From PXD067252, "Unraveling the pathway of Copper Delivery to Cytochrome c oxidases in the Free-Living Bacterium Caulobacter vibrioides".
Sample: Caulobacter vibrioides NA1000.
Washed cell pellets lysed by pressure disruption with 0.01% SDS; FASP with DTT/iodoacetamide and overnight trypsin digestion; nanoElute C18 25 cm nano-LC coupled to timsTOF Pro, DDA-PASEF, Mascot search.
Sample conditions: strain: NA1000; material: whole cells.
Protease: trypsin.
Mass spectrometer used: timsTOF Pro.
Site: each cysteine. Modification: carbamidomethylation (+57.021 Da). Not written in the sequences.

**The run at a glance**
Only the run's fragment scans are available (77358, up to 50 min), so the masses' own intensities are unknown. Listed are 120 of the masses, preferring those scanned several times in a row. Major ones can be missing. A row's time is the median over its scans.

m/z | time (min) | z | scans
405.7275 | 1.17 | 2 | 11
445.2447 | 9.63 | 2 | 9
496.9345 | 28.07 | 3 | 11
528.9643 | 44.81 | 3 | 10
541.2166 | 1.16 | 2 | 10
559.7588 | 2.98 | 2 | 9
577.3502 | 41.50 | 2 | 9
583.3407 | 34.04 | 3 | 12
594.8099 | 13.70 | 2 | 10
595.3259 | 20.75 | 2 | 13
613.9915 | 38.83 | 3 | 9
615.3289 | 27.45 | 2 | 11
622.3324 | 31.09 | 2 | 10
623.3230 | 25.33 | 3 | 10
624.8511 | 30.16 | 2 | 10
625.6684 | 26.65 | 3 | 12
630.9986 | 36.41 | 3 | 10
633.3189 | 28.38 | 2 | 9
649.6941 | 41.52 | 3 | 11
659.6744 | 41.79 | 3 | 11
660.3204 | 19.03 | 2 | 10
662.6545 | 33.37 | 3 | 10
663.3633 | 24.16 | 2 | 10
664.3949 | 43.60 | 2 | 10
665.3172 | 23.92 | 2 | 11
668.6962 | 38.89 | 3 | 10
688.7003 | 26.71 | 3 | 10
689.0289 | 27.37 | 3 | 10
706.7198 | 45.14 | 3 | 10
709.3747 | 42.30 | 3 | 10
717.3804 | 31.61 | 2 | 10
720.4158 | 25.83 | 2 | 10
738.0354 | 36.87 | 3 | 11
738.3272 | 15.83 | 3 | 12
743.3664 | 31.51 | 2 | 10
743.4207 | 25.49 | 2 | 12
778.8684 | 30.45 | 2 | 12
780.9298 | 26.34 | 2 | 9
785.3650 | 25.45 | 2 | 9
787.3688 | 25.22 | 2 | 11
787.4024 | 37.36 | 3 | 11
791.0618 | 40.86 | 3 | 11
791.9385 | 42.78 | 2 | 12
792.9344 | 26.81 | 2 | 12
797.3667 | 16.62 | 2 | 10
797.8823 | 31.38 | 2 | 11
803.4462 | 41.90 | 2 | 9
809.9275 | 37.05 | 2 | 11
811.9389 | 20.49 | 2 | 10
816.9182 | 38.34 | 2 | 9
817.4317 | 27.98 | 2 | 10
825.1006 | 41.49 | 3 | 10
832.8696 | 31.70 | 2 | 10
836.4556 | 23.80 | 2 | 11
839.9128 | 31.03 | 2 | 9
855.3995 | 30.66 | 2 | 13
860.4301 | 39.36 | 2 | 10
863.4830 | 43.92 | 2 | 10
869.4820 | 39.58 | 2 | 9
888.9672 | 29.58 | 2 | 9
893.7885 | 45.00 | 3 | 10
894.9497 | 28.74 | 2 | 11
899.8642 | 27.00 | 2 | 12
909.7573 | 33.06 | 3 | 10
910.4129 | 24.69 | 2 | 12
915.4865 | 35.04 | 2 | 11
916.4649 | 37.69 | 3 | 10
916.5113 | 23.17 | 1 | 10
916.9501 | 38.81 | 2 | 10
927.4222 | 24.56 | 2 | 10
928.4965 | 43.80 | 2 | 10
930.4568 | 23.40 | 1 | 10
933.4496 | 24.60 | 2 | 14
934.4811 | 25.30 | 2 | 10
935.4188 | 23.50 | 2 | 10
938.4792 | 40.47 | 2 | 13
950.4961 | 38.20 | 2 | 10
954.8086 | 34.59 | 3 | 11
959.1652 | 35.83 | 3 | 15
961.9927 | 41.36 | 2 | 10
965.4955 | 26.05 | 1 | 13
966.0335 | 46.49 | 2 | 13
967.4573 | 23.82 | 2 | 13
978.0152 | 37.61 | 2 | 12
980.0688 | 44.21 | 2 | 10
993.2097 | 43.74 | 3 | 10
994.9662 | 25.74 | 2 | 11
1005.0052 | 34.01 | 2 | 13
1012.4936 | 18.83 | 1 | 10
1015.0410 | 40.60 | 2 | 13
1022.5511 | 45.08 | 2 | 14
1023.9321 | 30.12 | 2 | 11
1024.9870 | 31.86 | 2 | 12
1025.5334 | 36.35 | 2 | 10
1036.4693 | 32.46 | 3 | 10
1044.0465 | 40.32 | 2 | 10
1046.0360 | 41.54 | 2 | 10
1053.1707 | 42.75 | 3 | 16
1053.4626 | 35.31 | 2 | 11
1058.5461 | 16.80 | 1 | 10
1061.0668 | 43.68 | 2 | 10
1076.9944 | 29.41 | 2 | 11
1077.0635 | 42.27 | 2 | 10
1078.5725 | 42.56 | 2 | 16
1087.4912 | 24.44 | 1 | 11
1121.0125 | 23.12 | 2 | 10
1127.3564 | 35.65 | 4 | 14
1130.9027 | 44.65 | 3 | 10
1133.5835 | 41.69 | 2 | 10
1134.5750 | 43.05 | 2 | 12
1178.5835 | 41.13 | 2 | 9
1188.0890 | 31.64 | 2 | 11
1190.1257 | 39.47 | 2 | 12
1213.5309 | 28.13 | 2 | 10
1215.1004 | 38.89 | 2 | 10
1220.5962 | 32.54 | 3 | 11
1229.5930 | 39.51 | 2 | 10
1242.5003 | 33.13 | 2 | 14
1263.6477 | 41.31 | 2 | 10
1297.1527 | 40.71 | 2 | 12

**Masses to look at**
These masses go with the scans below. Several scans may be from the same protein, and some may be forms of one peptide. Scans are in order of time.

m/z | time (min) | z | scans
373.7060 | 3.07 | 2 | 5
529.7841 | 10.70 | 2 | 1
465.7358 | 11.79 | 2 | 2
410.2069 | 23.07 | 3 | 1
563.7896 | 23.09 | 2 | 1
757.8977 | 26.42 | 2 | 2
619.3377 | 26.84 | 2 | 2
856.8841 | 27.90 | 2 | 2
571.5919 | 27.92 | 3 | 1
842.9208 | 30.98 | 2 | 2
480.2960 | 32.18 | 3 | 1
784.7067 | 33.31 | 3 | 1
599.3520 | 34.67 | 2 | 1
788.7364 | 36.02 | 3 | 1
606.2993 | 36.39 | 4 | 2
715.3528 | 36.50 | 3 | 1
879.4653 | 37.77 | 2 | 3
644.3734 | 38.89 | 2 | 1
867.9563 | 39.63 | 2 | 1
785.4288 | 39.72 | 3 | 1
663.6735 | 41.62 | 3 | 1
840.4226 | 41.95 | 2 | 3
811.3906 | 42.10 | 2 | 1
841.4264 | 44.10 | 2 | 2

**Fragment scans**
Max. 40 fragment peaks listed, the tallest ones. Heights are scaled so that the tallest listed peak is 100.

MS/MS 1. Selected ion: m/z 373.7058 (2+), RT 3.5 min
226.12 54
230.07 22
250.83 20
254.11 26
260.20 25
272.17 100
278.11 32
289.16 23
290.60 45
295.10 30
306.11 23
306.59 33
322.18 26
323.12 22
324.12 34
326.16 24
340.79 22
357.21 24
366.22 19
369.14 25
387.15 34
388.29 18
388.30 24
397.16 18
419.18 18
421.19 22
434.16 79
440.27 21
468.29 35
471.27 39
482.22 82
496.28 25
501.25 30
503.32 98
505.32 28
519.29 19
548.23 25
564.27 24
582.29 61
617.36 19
ID: none found

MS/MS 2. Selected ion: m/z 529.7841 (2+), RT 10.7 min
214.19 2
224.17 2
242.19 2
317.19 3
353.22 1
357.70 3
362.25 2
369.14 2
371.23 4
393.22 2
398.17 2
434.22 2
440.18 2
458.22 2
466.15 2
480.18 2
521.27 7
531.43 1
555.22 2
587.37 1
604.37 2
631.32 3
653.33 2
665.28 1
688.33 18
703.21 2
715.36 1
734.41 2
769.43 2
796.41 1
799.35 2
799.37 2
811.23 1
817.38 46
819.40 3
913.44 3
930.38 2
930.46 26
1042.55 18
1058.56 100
ID: KIEGGQEAAR, firm
Peak identities: 214.19 (a2), 242.19 (b2), 317.19 (y3), 353.22 (b3-H2O), 371.23 (b3), 521.27 (parent-NH3^2), 631.32 (y6), 688.33 (y7), 799.37 (y8-H2O), 817.38 (y8), 913.44 (y9-NH3), 930.46 (y9), 1058.56 (parent)

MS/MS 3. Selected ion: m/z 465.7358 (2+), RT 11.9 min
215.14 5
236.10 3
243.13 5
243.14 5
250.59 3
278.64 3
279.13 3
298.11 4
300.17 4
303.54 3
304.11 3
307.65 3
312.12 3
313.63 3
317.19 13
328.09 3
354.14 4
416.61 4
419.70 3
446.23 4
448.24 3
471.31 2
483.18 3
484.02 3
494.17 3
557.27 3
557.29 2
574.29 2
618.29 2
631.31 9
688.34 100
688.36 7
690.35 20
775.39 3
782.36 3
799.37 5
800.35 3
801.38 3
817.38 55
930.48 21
Compared with scan 2, the neutral mass is about 128.10 Da lighter. Shared peaks include scan 2's y3, y6, y7 and y8. Moved by the same mass: that scan's b3 to 243.14 (b2 here).
ID: IEGGQEAAR, firm
Peak identities: 215.14 (a2), 243.14 (b2), 279.13 (y5-NH3^2), 300.17 (y3-NH3), 307.65 (y6-NH3^2), 317.19 (y3), 446.23 (y4), 557.27 (y5-NH3), 574.29 (y5), 631.31 (y6), 688.34 (y7), 799.37 (y8-H2O), 800.35 (y8-NH3), 817.38 (y8)

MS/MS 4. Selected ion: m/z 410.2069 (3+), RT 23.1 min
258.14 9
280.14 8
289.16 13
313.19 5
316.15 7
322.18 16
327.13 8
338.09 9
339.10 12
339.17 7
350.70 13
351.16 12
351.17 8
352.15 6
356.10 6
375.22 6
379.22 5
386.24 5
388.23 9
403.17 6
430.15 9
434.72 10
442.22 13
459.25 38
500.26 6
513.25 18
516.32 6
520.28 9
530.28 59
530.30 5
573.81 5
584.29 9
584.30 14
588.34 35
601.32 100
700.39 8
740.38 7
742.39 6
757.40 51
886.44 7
ID: VNEEGVAAHFR, firm
Peak identities: 280.14 (AAH internal), 322.18 (y2), 339.17 (y9^3), 350.70 (y6^2), 379.22 (y7^2), 434.72 (y8-H2O^2), 442.22 (y3-NH3), 459.25 (y3), 513.25 (y4-NH3), 530.28 (y4), 584.29 (y5-NH3), 601.32 (y5), 700.39 (y6), 740.38 (y7-NH3), 757.40 (y7), 886.44 (y8)

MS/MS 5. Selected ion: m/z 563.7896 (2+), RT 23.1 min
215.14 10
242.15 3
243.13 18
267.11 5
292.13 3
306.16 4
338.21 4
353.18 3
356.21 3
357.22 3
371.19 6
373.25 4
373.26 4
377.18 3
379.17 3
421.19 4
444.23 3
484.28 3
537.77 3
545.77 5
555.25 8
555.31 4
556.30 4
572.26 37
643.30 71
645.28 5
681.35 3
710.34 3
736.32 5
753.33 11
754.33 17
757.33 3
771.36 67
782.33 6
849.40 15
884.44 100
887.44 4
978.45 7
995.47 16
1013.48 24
ID: LELQAEHMR, firm
Peak identities: 215.14 (a2), 242.15 (LQ internal), 243.13 (b2), 267.11 (EH internal), 306.16 (y2), 338.21 (b3-H2O), 353.18 (ELQ-H2O internal), 371.19 (ELQ internal), 484.28 (b4), 555.31 (b5), 572.26 (y4), 643.30 (y5), 754.33 (y6-NH3), 771.36 (y6), 884.44 (y7), 995.47 (y8-H2O), 1013.48 (y8)

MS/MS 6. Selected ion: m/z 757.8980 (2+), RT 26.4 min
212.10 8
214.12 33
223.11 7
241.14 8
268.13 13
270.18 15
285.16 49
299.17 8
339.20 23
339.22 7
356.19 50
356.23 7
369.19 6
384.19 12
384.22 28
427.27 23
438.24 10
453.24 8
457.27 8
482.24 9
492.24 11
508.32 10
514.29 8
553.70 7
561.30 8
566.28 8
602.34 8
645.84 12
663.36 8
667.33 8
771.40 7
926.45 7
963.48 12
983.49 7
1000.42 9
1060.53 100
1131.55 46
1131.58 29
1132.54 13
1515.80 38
ID: VNAVAPSTVDTEGVR, good
Peak identities: 214.12 (b2), 268.13 (b3-NH3), 285.16 (b3), 339.20 (AVAP internal), 356.19 (NAVA internal), 356.23 (a4), 384.22 (b4), 482.24 (y9^2), 561.30 (y5), 566.28 (y11^2), 963.48 (y9), 1060.53 (y10), 1131.58 (y11)

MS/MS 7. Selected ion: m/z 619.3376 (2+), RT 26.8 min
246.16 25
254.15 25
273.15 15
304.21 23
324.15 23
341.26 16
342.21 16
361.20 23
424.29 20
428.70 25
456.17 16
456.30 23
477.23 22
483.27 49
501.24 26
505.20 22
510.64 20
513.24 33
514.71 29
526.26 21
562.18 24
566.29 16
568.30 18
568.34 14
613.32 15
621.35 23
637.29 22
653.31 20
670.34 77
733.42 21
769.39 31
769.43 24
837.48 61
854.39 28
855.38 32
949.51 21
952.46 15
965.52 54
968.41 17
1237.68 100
ID: GSKPVVPPDWR, good
Peak identities: 273.15 (b3), 361.20 (y2), 424.29 (KPVV internal), 483.27 (y8^2), 568.34 (b6), 653.31 (y5-NH3), 670.34 (y5), 769.39 (y6), 965.52 (y8), 1237.68 (parent)

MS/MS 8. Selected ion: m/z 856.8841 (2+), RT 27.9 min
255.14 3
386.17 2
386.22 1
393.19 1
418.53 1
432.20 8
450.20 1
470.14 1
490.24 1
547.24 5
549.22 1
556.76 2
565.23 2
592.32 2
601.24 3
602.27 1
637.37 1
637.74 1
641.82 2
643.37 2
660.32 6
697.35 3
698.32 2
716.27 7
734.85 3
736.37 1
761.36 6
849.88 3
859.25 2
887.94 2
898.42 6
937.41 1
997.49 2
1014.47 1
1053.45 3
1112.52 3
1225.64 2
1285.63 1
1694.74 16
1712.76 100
ID: EDGEGLDVHTIDCPR, firm
Peak identities: 255.14 (y2-NH3), 432.20 (y3), 490.24 (y8-H2O^2), 547.24 (y4), 556.76 (y9^2), 601.24 (b6), 641.82 (y11^2), 660.32 (y5), 716.27 (b7), 734.85 (y13^2), 761.36 (y6), 898.42 (y7), 997.49 (y8), 1053.45 (b10), 1112.52 (y9), 1712.76 (parent)

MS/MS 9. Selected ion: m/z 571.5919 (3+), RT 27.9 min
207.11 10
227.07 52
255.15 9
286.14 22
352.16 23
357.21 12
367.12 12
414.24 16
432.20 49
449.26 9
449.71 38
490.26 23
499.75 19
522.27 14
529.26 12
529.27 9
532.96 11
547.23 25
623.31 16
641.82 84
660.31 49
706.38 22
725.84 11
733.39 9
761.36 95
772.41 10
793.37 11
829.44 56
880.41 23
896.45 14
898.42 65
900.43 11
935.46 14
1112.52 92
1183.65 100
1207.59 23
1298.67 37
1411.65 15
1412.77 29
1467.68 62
The same neutral mass as scan 8, in a different charge state and at about the same time. Recurring here: that scan's y3, y4, y5, y6, y7, y9 and y11^2.
ID: EDGEGLDVHTIDCPR, firm
Peak identities: 227.07 (b2-H2O), 255.15 (y2-NH3), 286.14 (GLD internal), 352.16 (DVH internal), 432.20 (y3), 449.71 (y7^2), 547.23 (y4), 641.82 (y11^2), 660.31 (y5), 725.84 (y13-H2O^2), 761.36 (y6), 880.41 (y7-H2O), 898.42 (y7), 1112.52 (y9), 1207.59 (y10-H2O), 1411.65 (y12)
Probable co-eluting peptide: DGKLDPVIGRDEEIR (3+, m/z 571.31): 414.24 (b4), 529.26 (b5), 1183.65 (y10), 1298.67 (y11)

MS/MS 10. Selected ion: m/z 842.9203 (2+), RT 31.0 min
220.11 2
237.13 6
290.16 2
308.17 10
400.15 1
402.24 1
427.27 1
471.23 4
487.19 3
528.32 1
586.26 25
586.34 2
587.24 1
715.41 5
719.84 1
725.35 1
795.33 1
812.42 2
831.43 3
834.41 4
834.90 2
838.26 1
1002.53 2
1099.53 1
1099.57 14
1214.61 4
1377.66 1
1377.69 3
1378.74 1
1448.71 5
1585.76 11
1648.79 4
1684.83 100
ID: VHAYDPTADEALLNR, firm
Peak identities: 237.13 (b2), 290.16 (b3-H2O), 308.17 (b3), 471.23 (b4), 487.19 (HAYD internal), 586.26 (b5), 715.41 (y6), 812.42 (y7-H2O), 834.41 (parent-NH3^2), 1002.53 (y9), 1099.57 (y10), 1214.61 (y11), 1377.66 (y12), 1448.71 (y13), 1585.76 (y14), 1684.83 (parent)

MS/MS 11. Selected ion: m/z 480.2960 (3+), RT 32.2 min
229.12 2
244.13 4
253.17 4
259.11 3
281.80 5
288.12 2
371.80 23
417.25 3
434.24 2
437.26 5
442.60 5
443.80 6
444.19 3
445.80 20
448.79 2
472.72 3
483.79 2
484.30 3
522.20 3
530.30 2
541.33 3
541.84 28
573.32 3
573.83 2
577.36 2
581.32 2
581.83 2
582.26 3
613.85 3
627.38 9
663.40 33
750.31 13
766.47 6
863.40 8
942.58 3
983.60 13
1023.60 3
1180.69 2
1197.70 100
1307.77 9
ID: LKDVSLRPILER, firm
Peak identities: 244.13 (KD internal), 417.25 (y3), 442.60 (y11^3), 448.79 (y7^2), 483.79 (y8-NH3^2), 484.30 (y8-NH3^2+i), 541.84 (y9^2), 627.38 (y5), 663.40 (y11^2), 766.47 (y6-NH3), 983.60 (y8), 1197.70 (y10), 1307.77 (y11-H2O)

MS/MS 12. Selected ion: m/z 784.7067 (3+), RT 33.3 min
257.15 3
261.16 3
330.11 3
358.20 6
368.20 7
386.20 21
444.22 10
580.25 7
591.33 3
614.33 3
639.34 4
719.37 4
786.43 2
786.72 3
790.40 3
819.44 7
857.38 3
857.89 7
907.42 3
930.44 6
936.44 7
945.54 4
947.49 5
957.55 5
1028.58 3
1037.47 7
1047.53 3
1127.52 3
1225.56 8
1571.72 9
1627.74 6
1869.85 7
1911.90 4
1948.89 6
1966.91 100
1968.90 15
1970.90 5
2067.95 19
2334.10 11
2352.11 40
ID: GGGLTPGVSLHFAHCCSAVPGDR, good
Peak identities: 368.20 (b5-H2O), 386.20 (b5), 444.22 (y4), 614.33 (y6), 639.34 (b8), 857.38 (y15^2), 1869.85 (y17), 1948.89 (y18-H2O), 1966.91 (y18), 2067.95 (y19), 2352.11 (parent)

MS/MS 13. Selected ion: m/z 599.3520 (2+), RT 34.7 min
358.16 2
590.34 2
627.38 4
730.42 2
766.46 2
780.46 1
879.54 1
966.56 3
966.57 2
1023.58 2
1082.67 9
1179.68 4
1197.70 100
ID: DVSLRPILER, good
Peak identities: 590.34 (parent-H2O^2), 627.38 (y5), 766.46 (y6-NH3), 879.54 (y7-NH3), 966.57 (y8-NH3), 1023.58 (b9), 1082.67 (y9), 1197.70 (parent)

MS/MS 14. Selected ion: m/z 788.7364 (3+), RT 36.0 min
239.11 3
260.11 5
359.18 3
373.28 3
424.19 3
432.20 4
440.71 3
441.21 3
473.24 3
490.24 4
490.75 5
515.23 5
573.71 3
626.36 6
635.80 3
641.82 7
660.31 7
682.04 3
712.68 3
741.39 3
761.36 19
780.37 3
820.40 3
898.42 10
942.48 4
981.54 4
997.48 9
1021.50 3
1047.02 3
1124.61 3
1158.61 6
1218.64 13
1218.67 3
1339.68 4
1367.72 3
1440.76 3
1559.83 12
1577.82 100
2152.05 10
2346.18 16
Compared with scan 9, this peptide measures about 651.43 Da heavier. Recurring here: scan 9's y3, y5, y6, y7 and y11^2.
ID: IVGILREDGEGLDVHTIDCPR, good
Peak identities: 432.20 (y3), 440.71 (y7-H2O^2), 490.24 (y8-H2O^2), 490.75 (y8-H2O^2+i), 641.82 (y11^2), 660.31 (y5), 761.36 (y6), 898.42 (y7), 1047.02 (b19^2), 1367.72 (b13), 2152.05 (y19)

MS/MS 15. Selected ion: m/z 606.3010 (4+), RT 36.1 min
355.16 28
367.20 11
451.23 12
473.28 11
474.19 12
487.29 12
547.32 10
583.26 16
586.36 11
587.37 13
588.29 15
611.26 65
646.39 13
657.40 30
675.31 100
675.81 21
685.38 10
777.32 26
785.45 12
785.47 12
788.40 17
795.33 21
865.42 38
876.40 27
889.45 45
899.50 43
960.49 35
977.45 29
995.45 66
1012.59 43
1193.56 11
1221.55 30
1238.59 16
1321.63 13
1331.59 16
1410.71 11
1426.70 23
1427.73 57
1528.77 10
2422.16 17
ID: SDDRHPSVTPEQLATLSHEFR, firm
Peak identities: 355.16 (PEQ internal), 451.23 (y3), 474.19 (b4), 583.26 (a5), 588.29 (y4), 611.26 (b5), 675.31 (y5), 777.32 (b7-H2O), 788.40 (y6), 795.33 (b7), 865.42 (b16-H2O^2), 876.40 (b8-H2O), 889.45 (y7), 960.49 (y8), 977.45 (b9-H2O), 995.45 (b9), 1193.56 (a11), 1221.55 (b11), 1331.59 (b12-H2O), 1410.71 (y12-NH3), 1427.73 (y12), 1528.77 (y13), 2422.16 (parent)
Probable co-eluting peptide: VVINQAINALR (2+, m/z 605.87): 473.28 (y4), 586.36 (y5), 657.40 (y6), 899.50 (y8), 1012.59 (y9)

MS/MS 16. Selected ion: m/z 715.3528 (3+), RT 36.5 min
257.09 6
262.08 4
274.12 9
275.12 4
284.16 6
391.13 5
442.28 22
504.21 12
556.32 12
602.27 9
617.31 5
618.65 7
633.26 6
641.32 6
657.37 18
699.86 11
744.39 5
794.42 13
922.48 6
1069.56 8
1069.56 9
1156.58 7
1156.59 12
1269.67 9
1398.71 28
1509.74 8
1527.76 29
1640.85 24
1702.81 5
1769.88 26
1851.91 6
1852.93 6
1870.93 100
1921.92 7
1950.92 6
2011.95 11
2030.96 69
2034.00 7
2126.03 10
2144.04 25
ID: ICTELEELSFQHTNPVAR, firm
Peak identities: 262.08 (CT internal), 274.12 (b2), 442.28 (y4), 504.21 (b4), 556.32 (y5), 657.37 (y6), 699.86 (y12^2), 794.42 (y7), 922.48 (y8), 1069.56 (y9), 1156.59 (y10), 1269.67 (y11), 1398.71 (y12), 1509.74 (y13-H2O), 1527.76 (y13), 1640.85 (y14), 1769.88 (y15), 1852.93 (y16-H2O), 1870.93 (y16), 2030.96 (y17), 2144.04 (parent)

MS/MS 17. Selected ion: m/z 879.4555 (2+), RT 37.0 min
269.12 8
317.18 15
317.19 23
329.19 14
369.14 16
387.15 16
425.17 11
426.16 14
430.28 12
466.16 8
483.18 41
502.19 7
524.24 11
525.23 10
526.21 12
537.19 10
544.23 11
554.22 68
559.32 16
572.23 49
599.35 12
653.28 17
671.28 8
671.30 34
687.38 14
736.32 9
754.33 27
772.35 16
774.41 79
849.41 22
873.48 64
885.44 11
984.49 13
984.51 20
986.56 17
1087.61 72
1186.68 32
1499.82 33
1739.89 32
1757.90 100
ID: EEQGGAVTLVSQEIAAR, firm
Peak identities: 317.19 (y3), 369.14 (b3-H2O), 387.15 (b3), 426.16 (b4-H2O), 430.28 (y4), 483.18 (b5-H2O), 544.23 (a6), 554.22 (b6-H2O), 559.32 (y5), 572.23 (b6), 653.28 (b7-H2O), 671.30 (b7), 687.38 (y6), 754.33 (b8-H2O), 772.35 (b8), 774.41 (y7), 873.48 (y8), 885.44 (b9), 984.51 (b10), 986.56 (y9), 1087.61 (y10), 1186.68 (y11), 1499.82 (y15), 1757.90 (parent)

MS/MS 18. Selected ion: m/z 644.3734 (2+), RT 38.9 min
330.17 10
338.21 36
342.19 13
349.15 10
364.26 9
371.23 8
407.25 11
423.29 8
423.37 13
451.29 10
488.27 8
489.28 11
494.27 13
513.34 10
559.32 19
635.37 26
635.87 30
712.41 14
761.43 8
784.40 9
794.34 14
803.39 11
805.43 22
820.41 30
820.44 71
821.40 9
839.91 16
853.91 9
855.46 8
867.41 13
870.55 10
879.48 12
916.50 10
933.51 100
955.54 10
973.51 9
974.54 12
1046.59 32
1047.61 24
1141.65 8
ID: QILLNFAGNAVK, good
Peak identities: 338.21 (b3-NH3), 451.29 (b4-NH3), 488.27 (y5), 559.32 (y6), 635.37 (parent-H2O^2), 635.87 (parent-NH3^2), 712.41 (b6-NH3), 803.39 (y8-NH3), 820.44 (y8), 916.50 (y9-NH3), 933.51 (y9), 1046.59 (y10), 1141.65 (b11)

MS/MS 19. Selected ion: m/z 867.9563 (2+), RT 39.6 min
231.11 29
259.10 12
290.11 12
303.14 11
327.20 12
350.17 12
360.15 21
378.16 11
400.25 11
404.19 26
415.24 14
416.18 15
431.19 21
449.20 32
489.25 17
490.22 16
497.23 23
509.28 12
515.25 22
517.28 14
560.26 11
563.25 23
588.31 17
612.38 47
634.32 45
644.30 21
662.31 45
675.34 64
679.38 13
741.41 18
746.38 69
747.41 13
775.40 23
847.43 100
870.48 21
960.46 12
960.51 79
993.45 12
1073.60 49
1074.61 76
ID: FTEAGGVLLTASAIDGGR, firm
Peak identities: 231.11 (b2-H2O), 327.20 (GGVL internal), 350.17 (a3), 360.15 (b3-H2O), 378.16 (b3), 404.19 (y4), 431.19 (b4-H2O), 449.20 (b4), 563.25 (b6), 588.31 (y6), 634.32 (a7), 644.30 (b7-H2O), 662.31 (b7), 675.34 (y7), 679.38 (y15^2), 746.38 (y8), 775.40 (b8), 847.43 (y9), 960.51 (y10), 1073.60 (y11)

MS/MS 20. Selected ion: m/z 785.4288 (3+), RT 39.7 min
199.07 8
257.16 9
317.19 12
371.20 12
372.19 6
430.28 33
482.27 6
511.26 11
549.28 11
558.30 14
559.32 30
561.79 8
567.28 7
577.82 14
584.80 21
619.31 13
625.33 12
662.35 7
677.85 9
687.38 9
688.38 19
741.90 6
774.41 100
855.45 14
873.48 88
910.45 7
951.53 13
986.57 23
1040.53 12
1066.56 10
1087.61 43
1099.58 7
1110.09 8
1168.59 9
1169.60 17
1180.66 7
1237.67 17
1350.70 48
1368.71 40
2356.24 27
Compared with scan 17, the neutral mass is about 596.37 Da heavier. The peaks in common include that scan's y3, y4, y5, y6, y7, y8, y9 and y10. Shifted by that mass: scan 17's b6 to 1168.59 (b11 here), b8 to 1368.71 (b13 here).
ID: LDVLREEQGGAVTLVSQEIAAR, firm
Peak identities: 317.19 (y3), 430.28 (y4), 549.28 (b10^2), 559.32 (y5), 584.80 (b11^2), 625.33 (b12-H2O^2), 687.38 (y6), 741.90 (y15-NH3^2), 774.41 (y7), 855.45 (b7), 873.48 (y8), 986.57 (y9), 1040.53 (b9), 1087.61 (y10), 1168.59 (b11), 1350.70 (b13-H2O), 1368.71 (b13)

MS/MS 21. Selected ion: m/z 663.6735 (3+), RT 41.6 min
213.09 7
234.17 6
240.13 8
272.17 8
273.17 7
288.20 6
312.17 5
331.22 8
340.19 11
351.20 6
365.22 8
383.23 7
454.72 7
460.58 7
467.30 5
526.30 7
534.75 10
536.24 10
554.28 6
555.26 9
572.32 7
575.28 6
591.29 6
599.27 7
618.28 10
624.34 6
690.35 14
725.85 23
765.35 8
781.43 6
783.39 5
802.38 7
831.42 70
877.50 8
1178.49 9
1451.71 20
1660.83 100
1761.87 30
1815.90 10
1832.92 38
ID: GVATPIAALTADAFDEDRR, good
Peak identities: 331.22 (y2), 383.23 (ATPI internal), 454.72 (y7^2), 725.85 (y13^2), 877.50 (b10-H2O), 1178.49 (y10-NH3), 1660.83 (y15), 1761.87 (y16), 1815.90 (y17-NH3), 1832.92 (y17)

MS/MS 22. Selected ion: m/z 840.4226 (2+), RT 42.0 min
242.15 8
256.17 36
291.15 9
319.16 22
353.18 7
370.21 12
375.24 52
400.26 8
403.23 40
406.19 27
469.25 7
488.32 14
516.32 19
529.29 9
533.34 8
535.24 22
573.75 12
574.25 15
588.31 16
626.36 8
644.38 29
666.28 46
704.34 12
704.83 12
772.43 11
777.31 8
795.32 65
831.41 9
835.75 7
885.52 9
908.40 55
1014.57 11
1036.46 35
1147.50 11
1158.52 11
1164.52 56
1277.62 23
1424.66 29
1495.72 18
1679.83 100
ID: AHWAQAAADEIIAAGGK, speculative; or LAAFLQQLEMESNGK isolated at M+1, speculative
Another sequence also explains some of the peaks.
Peak identities, taking the likeliest candidate: 403.23 (y5), 516.32 (y6), 574.25 (b11-NH3^2), 831.41 (parent-H2O^2), 1147.50 (b11-NH3), 1277.62 (b12)

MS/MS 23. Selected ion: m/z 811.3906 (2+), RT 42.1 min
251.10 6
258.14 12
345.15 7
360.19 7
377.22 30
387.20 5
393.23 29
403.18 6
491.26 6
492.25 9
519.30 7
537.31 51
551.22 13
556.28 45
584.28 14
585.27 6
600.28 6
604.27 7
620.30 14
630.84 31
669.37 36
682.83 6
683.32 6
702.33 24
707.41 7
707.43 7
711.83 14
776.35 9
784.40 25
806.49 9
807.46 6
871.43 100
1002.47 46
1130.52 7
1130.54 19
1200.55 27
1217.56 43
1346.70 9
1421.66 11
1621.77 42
ID: SIGFSQMSDIYAFR, firm
Peak identities: 258.14 (b3), 387.20 (b4-H2O), 393.23 (y3), 492.25 (b5), 556.28 (y4), 600.28 (y10-H2O^2), 620.30 (b6), 669.37 (y5), 682.83 (y11^2), 702.33 (y12-H2O^2), 784.40 (y6), 871.43 (y7), 1002.47 (y8), 1130.54 (y9), 1200.55 (y10-NH3), 1217.56 (y10), 1421.66 (y12), 1621.77 (parent)

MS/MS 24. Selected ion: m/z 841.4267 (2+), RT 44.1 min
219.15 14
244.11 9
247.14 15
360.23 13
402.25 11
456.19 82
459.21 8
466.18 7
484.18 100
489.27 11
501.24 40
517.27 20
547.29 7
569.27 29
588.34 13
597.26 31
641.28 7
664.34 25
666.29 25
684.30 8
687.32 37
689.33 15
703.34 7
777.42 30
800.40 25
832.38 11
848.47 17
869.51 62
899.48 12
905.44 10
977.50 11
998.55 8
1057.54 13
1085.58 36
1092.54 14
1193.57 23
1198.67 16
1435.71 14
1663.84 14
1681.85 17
ID: FVLETDEALFDAVGR, firm
Peak identities: 219.15 (a2), 247.14 (b2), 360.23 (b3), 402.25 (y4), 459.21 (LETD internal), 489.27 (b4), 517.27 (y5), 664.34 (y6), 687.32 (b6-H2O), 777.42 (y7), 848.47 (y8), 905.44 (b8), 977.50 (y9), 1092.54 (y10), 1193.57 (y11), 1435.71 (y13), 1681.85 (parent)
Probable co-eluting peptide: AYVSNTGAATTWTAASAVLWPGDGR (3+, m/z 841.74): 501.24 (y5), 800.40 (y7), 899.48 (y8), 1057.54 (y10)

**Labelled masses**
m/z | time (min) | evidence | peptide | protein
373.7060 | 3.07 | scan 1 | unlabelled | -
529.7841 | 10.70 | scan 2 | KIEGGQEAAR | spoT
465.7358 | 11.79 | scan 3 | IEGGQEAAR | spoT
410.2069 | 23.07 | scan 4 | VNEEGVAAHFR | spoT
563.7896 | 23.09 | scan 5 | LELQAEHMR | spoT
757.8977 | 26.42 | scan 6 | VNAVAPSTVDTEGVR | D-xylose 1-dehydrogenase (A0A0H3CAJ4)
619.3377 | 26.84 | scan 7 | GSKPVVPPDWR | spoT
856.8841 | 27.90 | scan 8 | EDGEGLDVHTIDCPR | spoT
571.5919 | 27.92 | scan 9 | EDGEGLDVHTIDCPR | spoT
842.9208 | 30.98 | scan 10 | VHAYDPTADEALLNR | spoT
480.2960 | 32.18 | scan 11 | LKDVSLRPILER | spoT
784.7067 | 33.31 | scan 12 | GGGLTPGVSLHFAHCCSAVPGDR | spoT
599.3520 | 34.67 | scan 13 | DVSLRPILER | spoT
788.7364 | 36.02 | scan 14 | IVGILREDGEGLDVHTIDCPR | spoT
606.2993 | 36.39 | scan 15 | SDDRHPSVTPEQLATLSHEFR | shkA
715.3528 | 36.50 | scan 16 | ICTELEELSFQHTNPVAR | spoT
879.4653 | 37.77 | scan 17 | EEQGGAVTLVSQEIAAR | spoT
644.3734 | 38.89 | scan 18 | QILLNFAGNAVK | shkA
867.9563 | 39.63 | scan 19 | FTEAGGVLLTASAIDGGR | shkA
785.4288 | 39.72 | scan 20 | LDVLREEQGGAVTLVSQEIAAR | spoT
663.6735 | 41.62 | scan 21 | GVATPIAALTADAFDEDRR | shkA
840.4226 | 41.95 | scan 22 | AHWAQAAADEIIAAGGK (only a guess) | D-xylose 1-dehydrogenase (A0A0H3CAJ4), if the peptide is right
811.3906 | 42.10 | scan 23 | SIGFSQMSDIYAFR | spoT
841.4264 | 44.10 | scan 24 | FVLETDEALFDAVGR | spoT

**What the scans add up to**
- Scans 2, 3, 4, 5, 7, 8, 9, 10, 11, 12, 13, 14, 16, 17, 20, 23 and 24: 16 peptides of GTP pyrophosphokinase rsh (spoT, A0A0H3C9W6). These scans cover residues 30-44, 125-133, 198-215, 222-243, 271-284, 350-360, 474-484, 527-553, 582-591 and 596-639 of its 742 residues.
- Scans 15, 18, 19 and 21: 4 peptides of histidine kinase (shkA, A0A0H3C5A3). These scans cover residues 6-26, 131-160 and 449-467 of its 514 residues.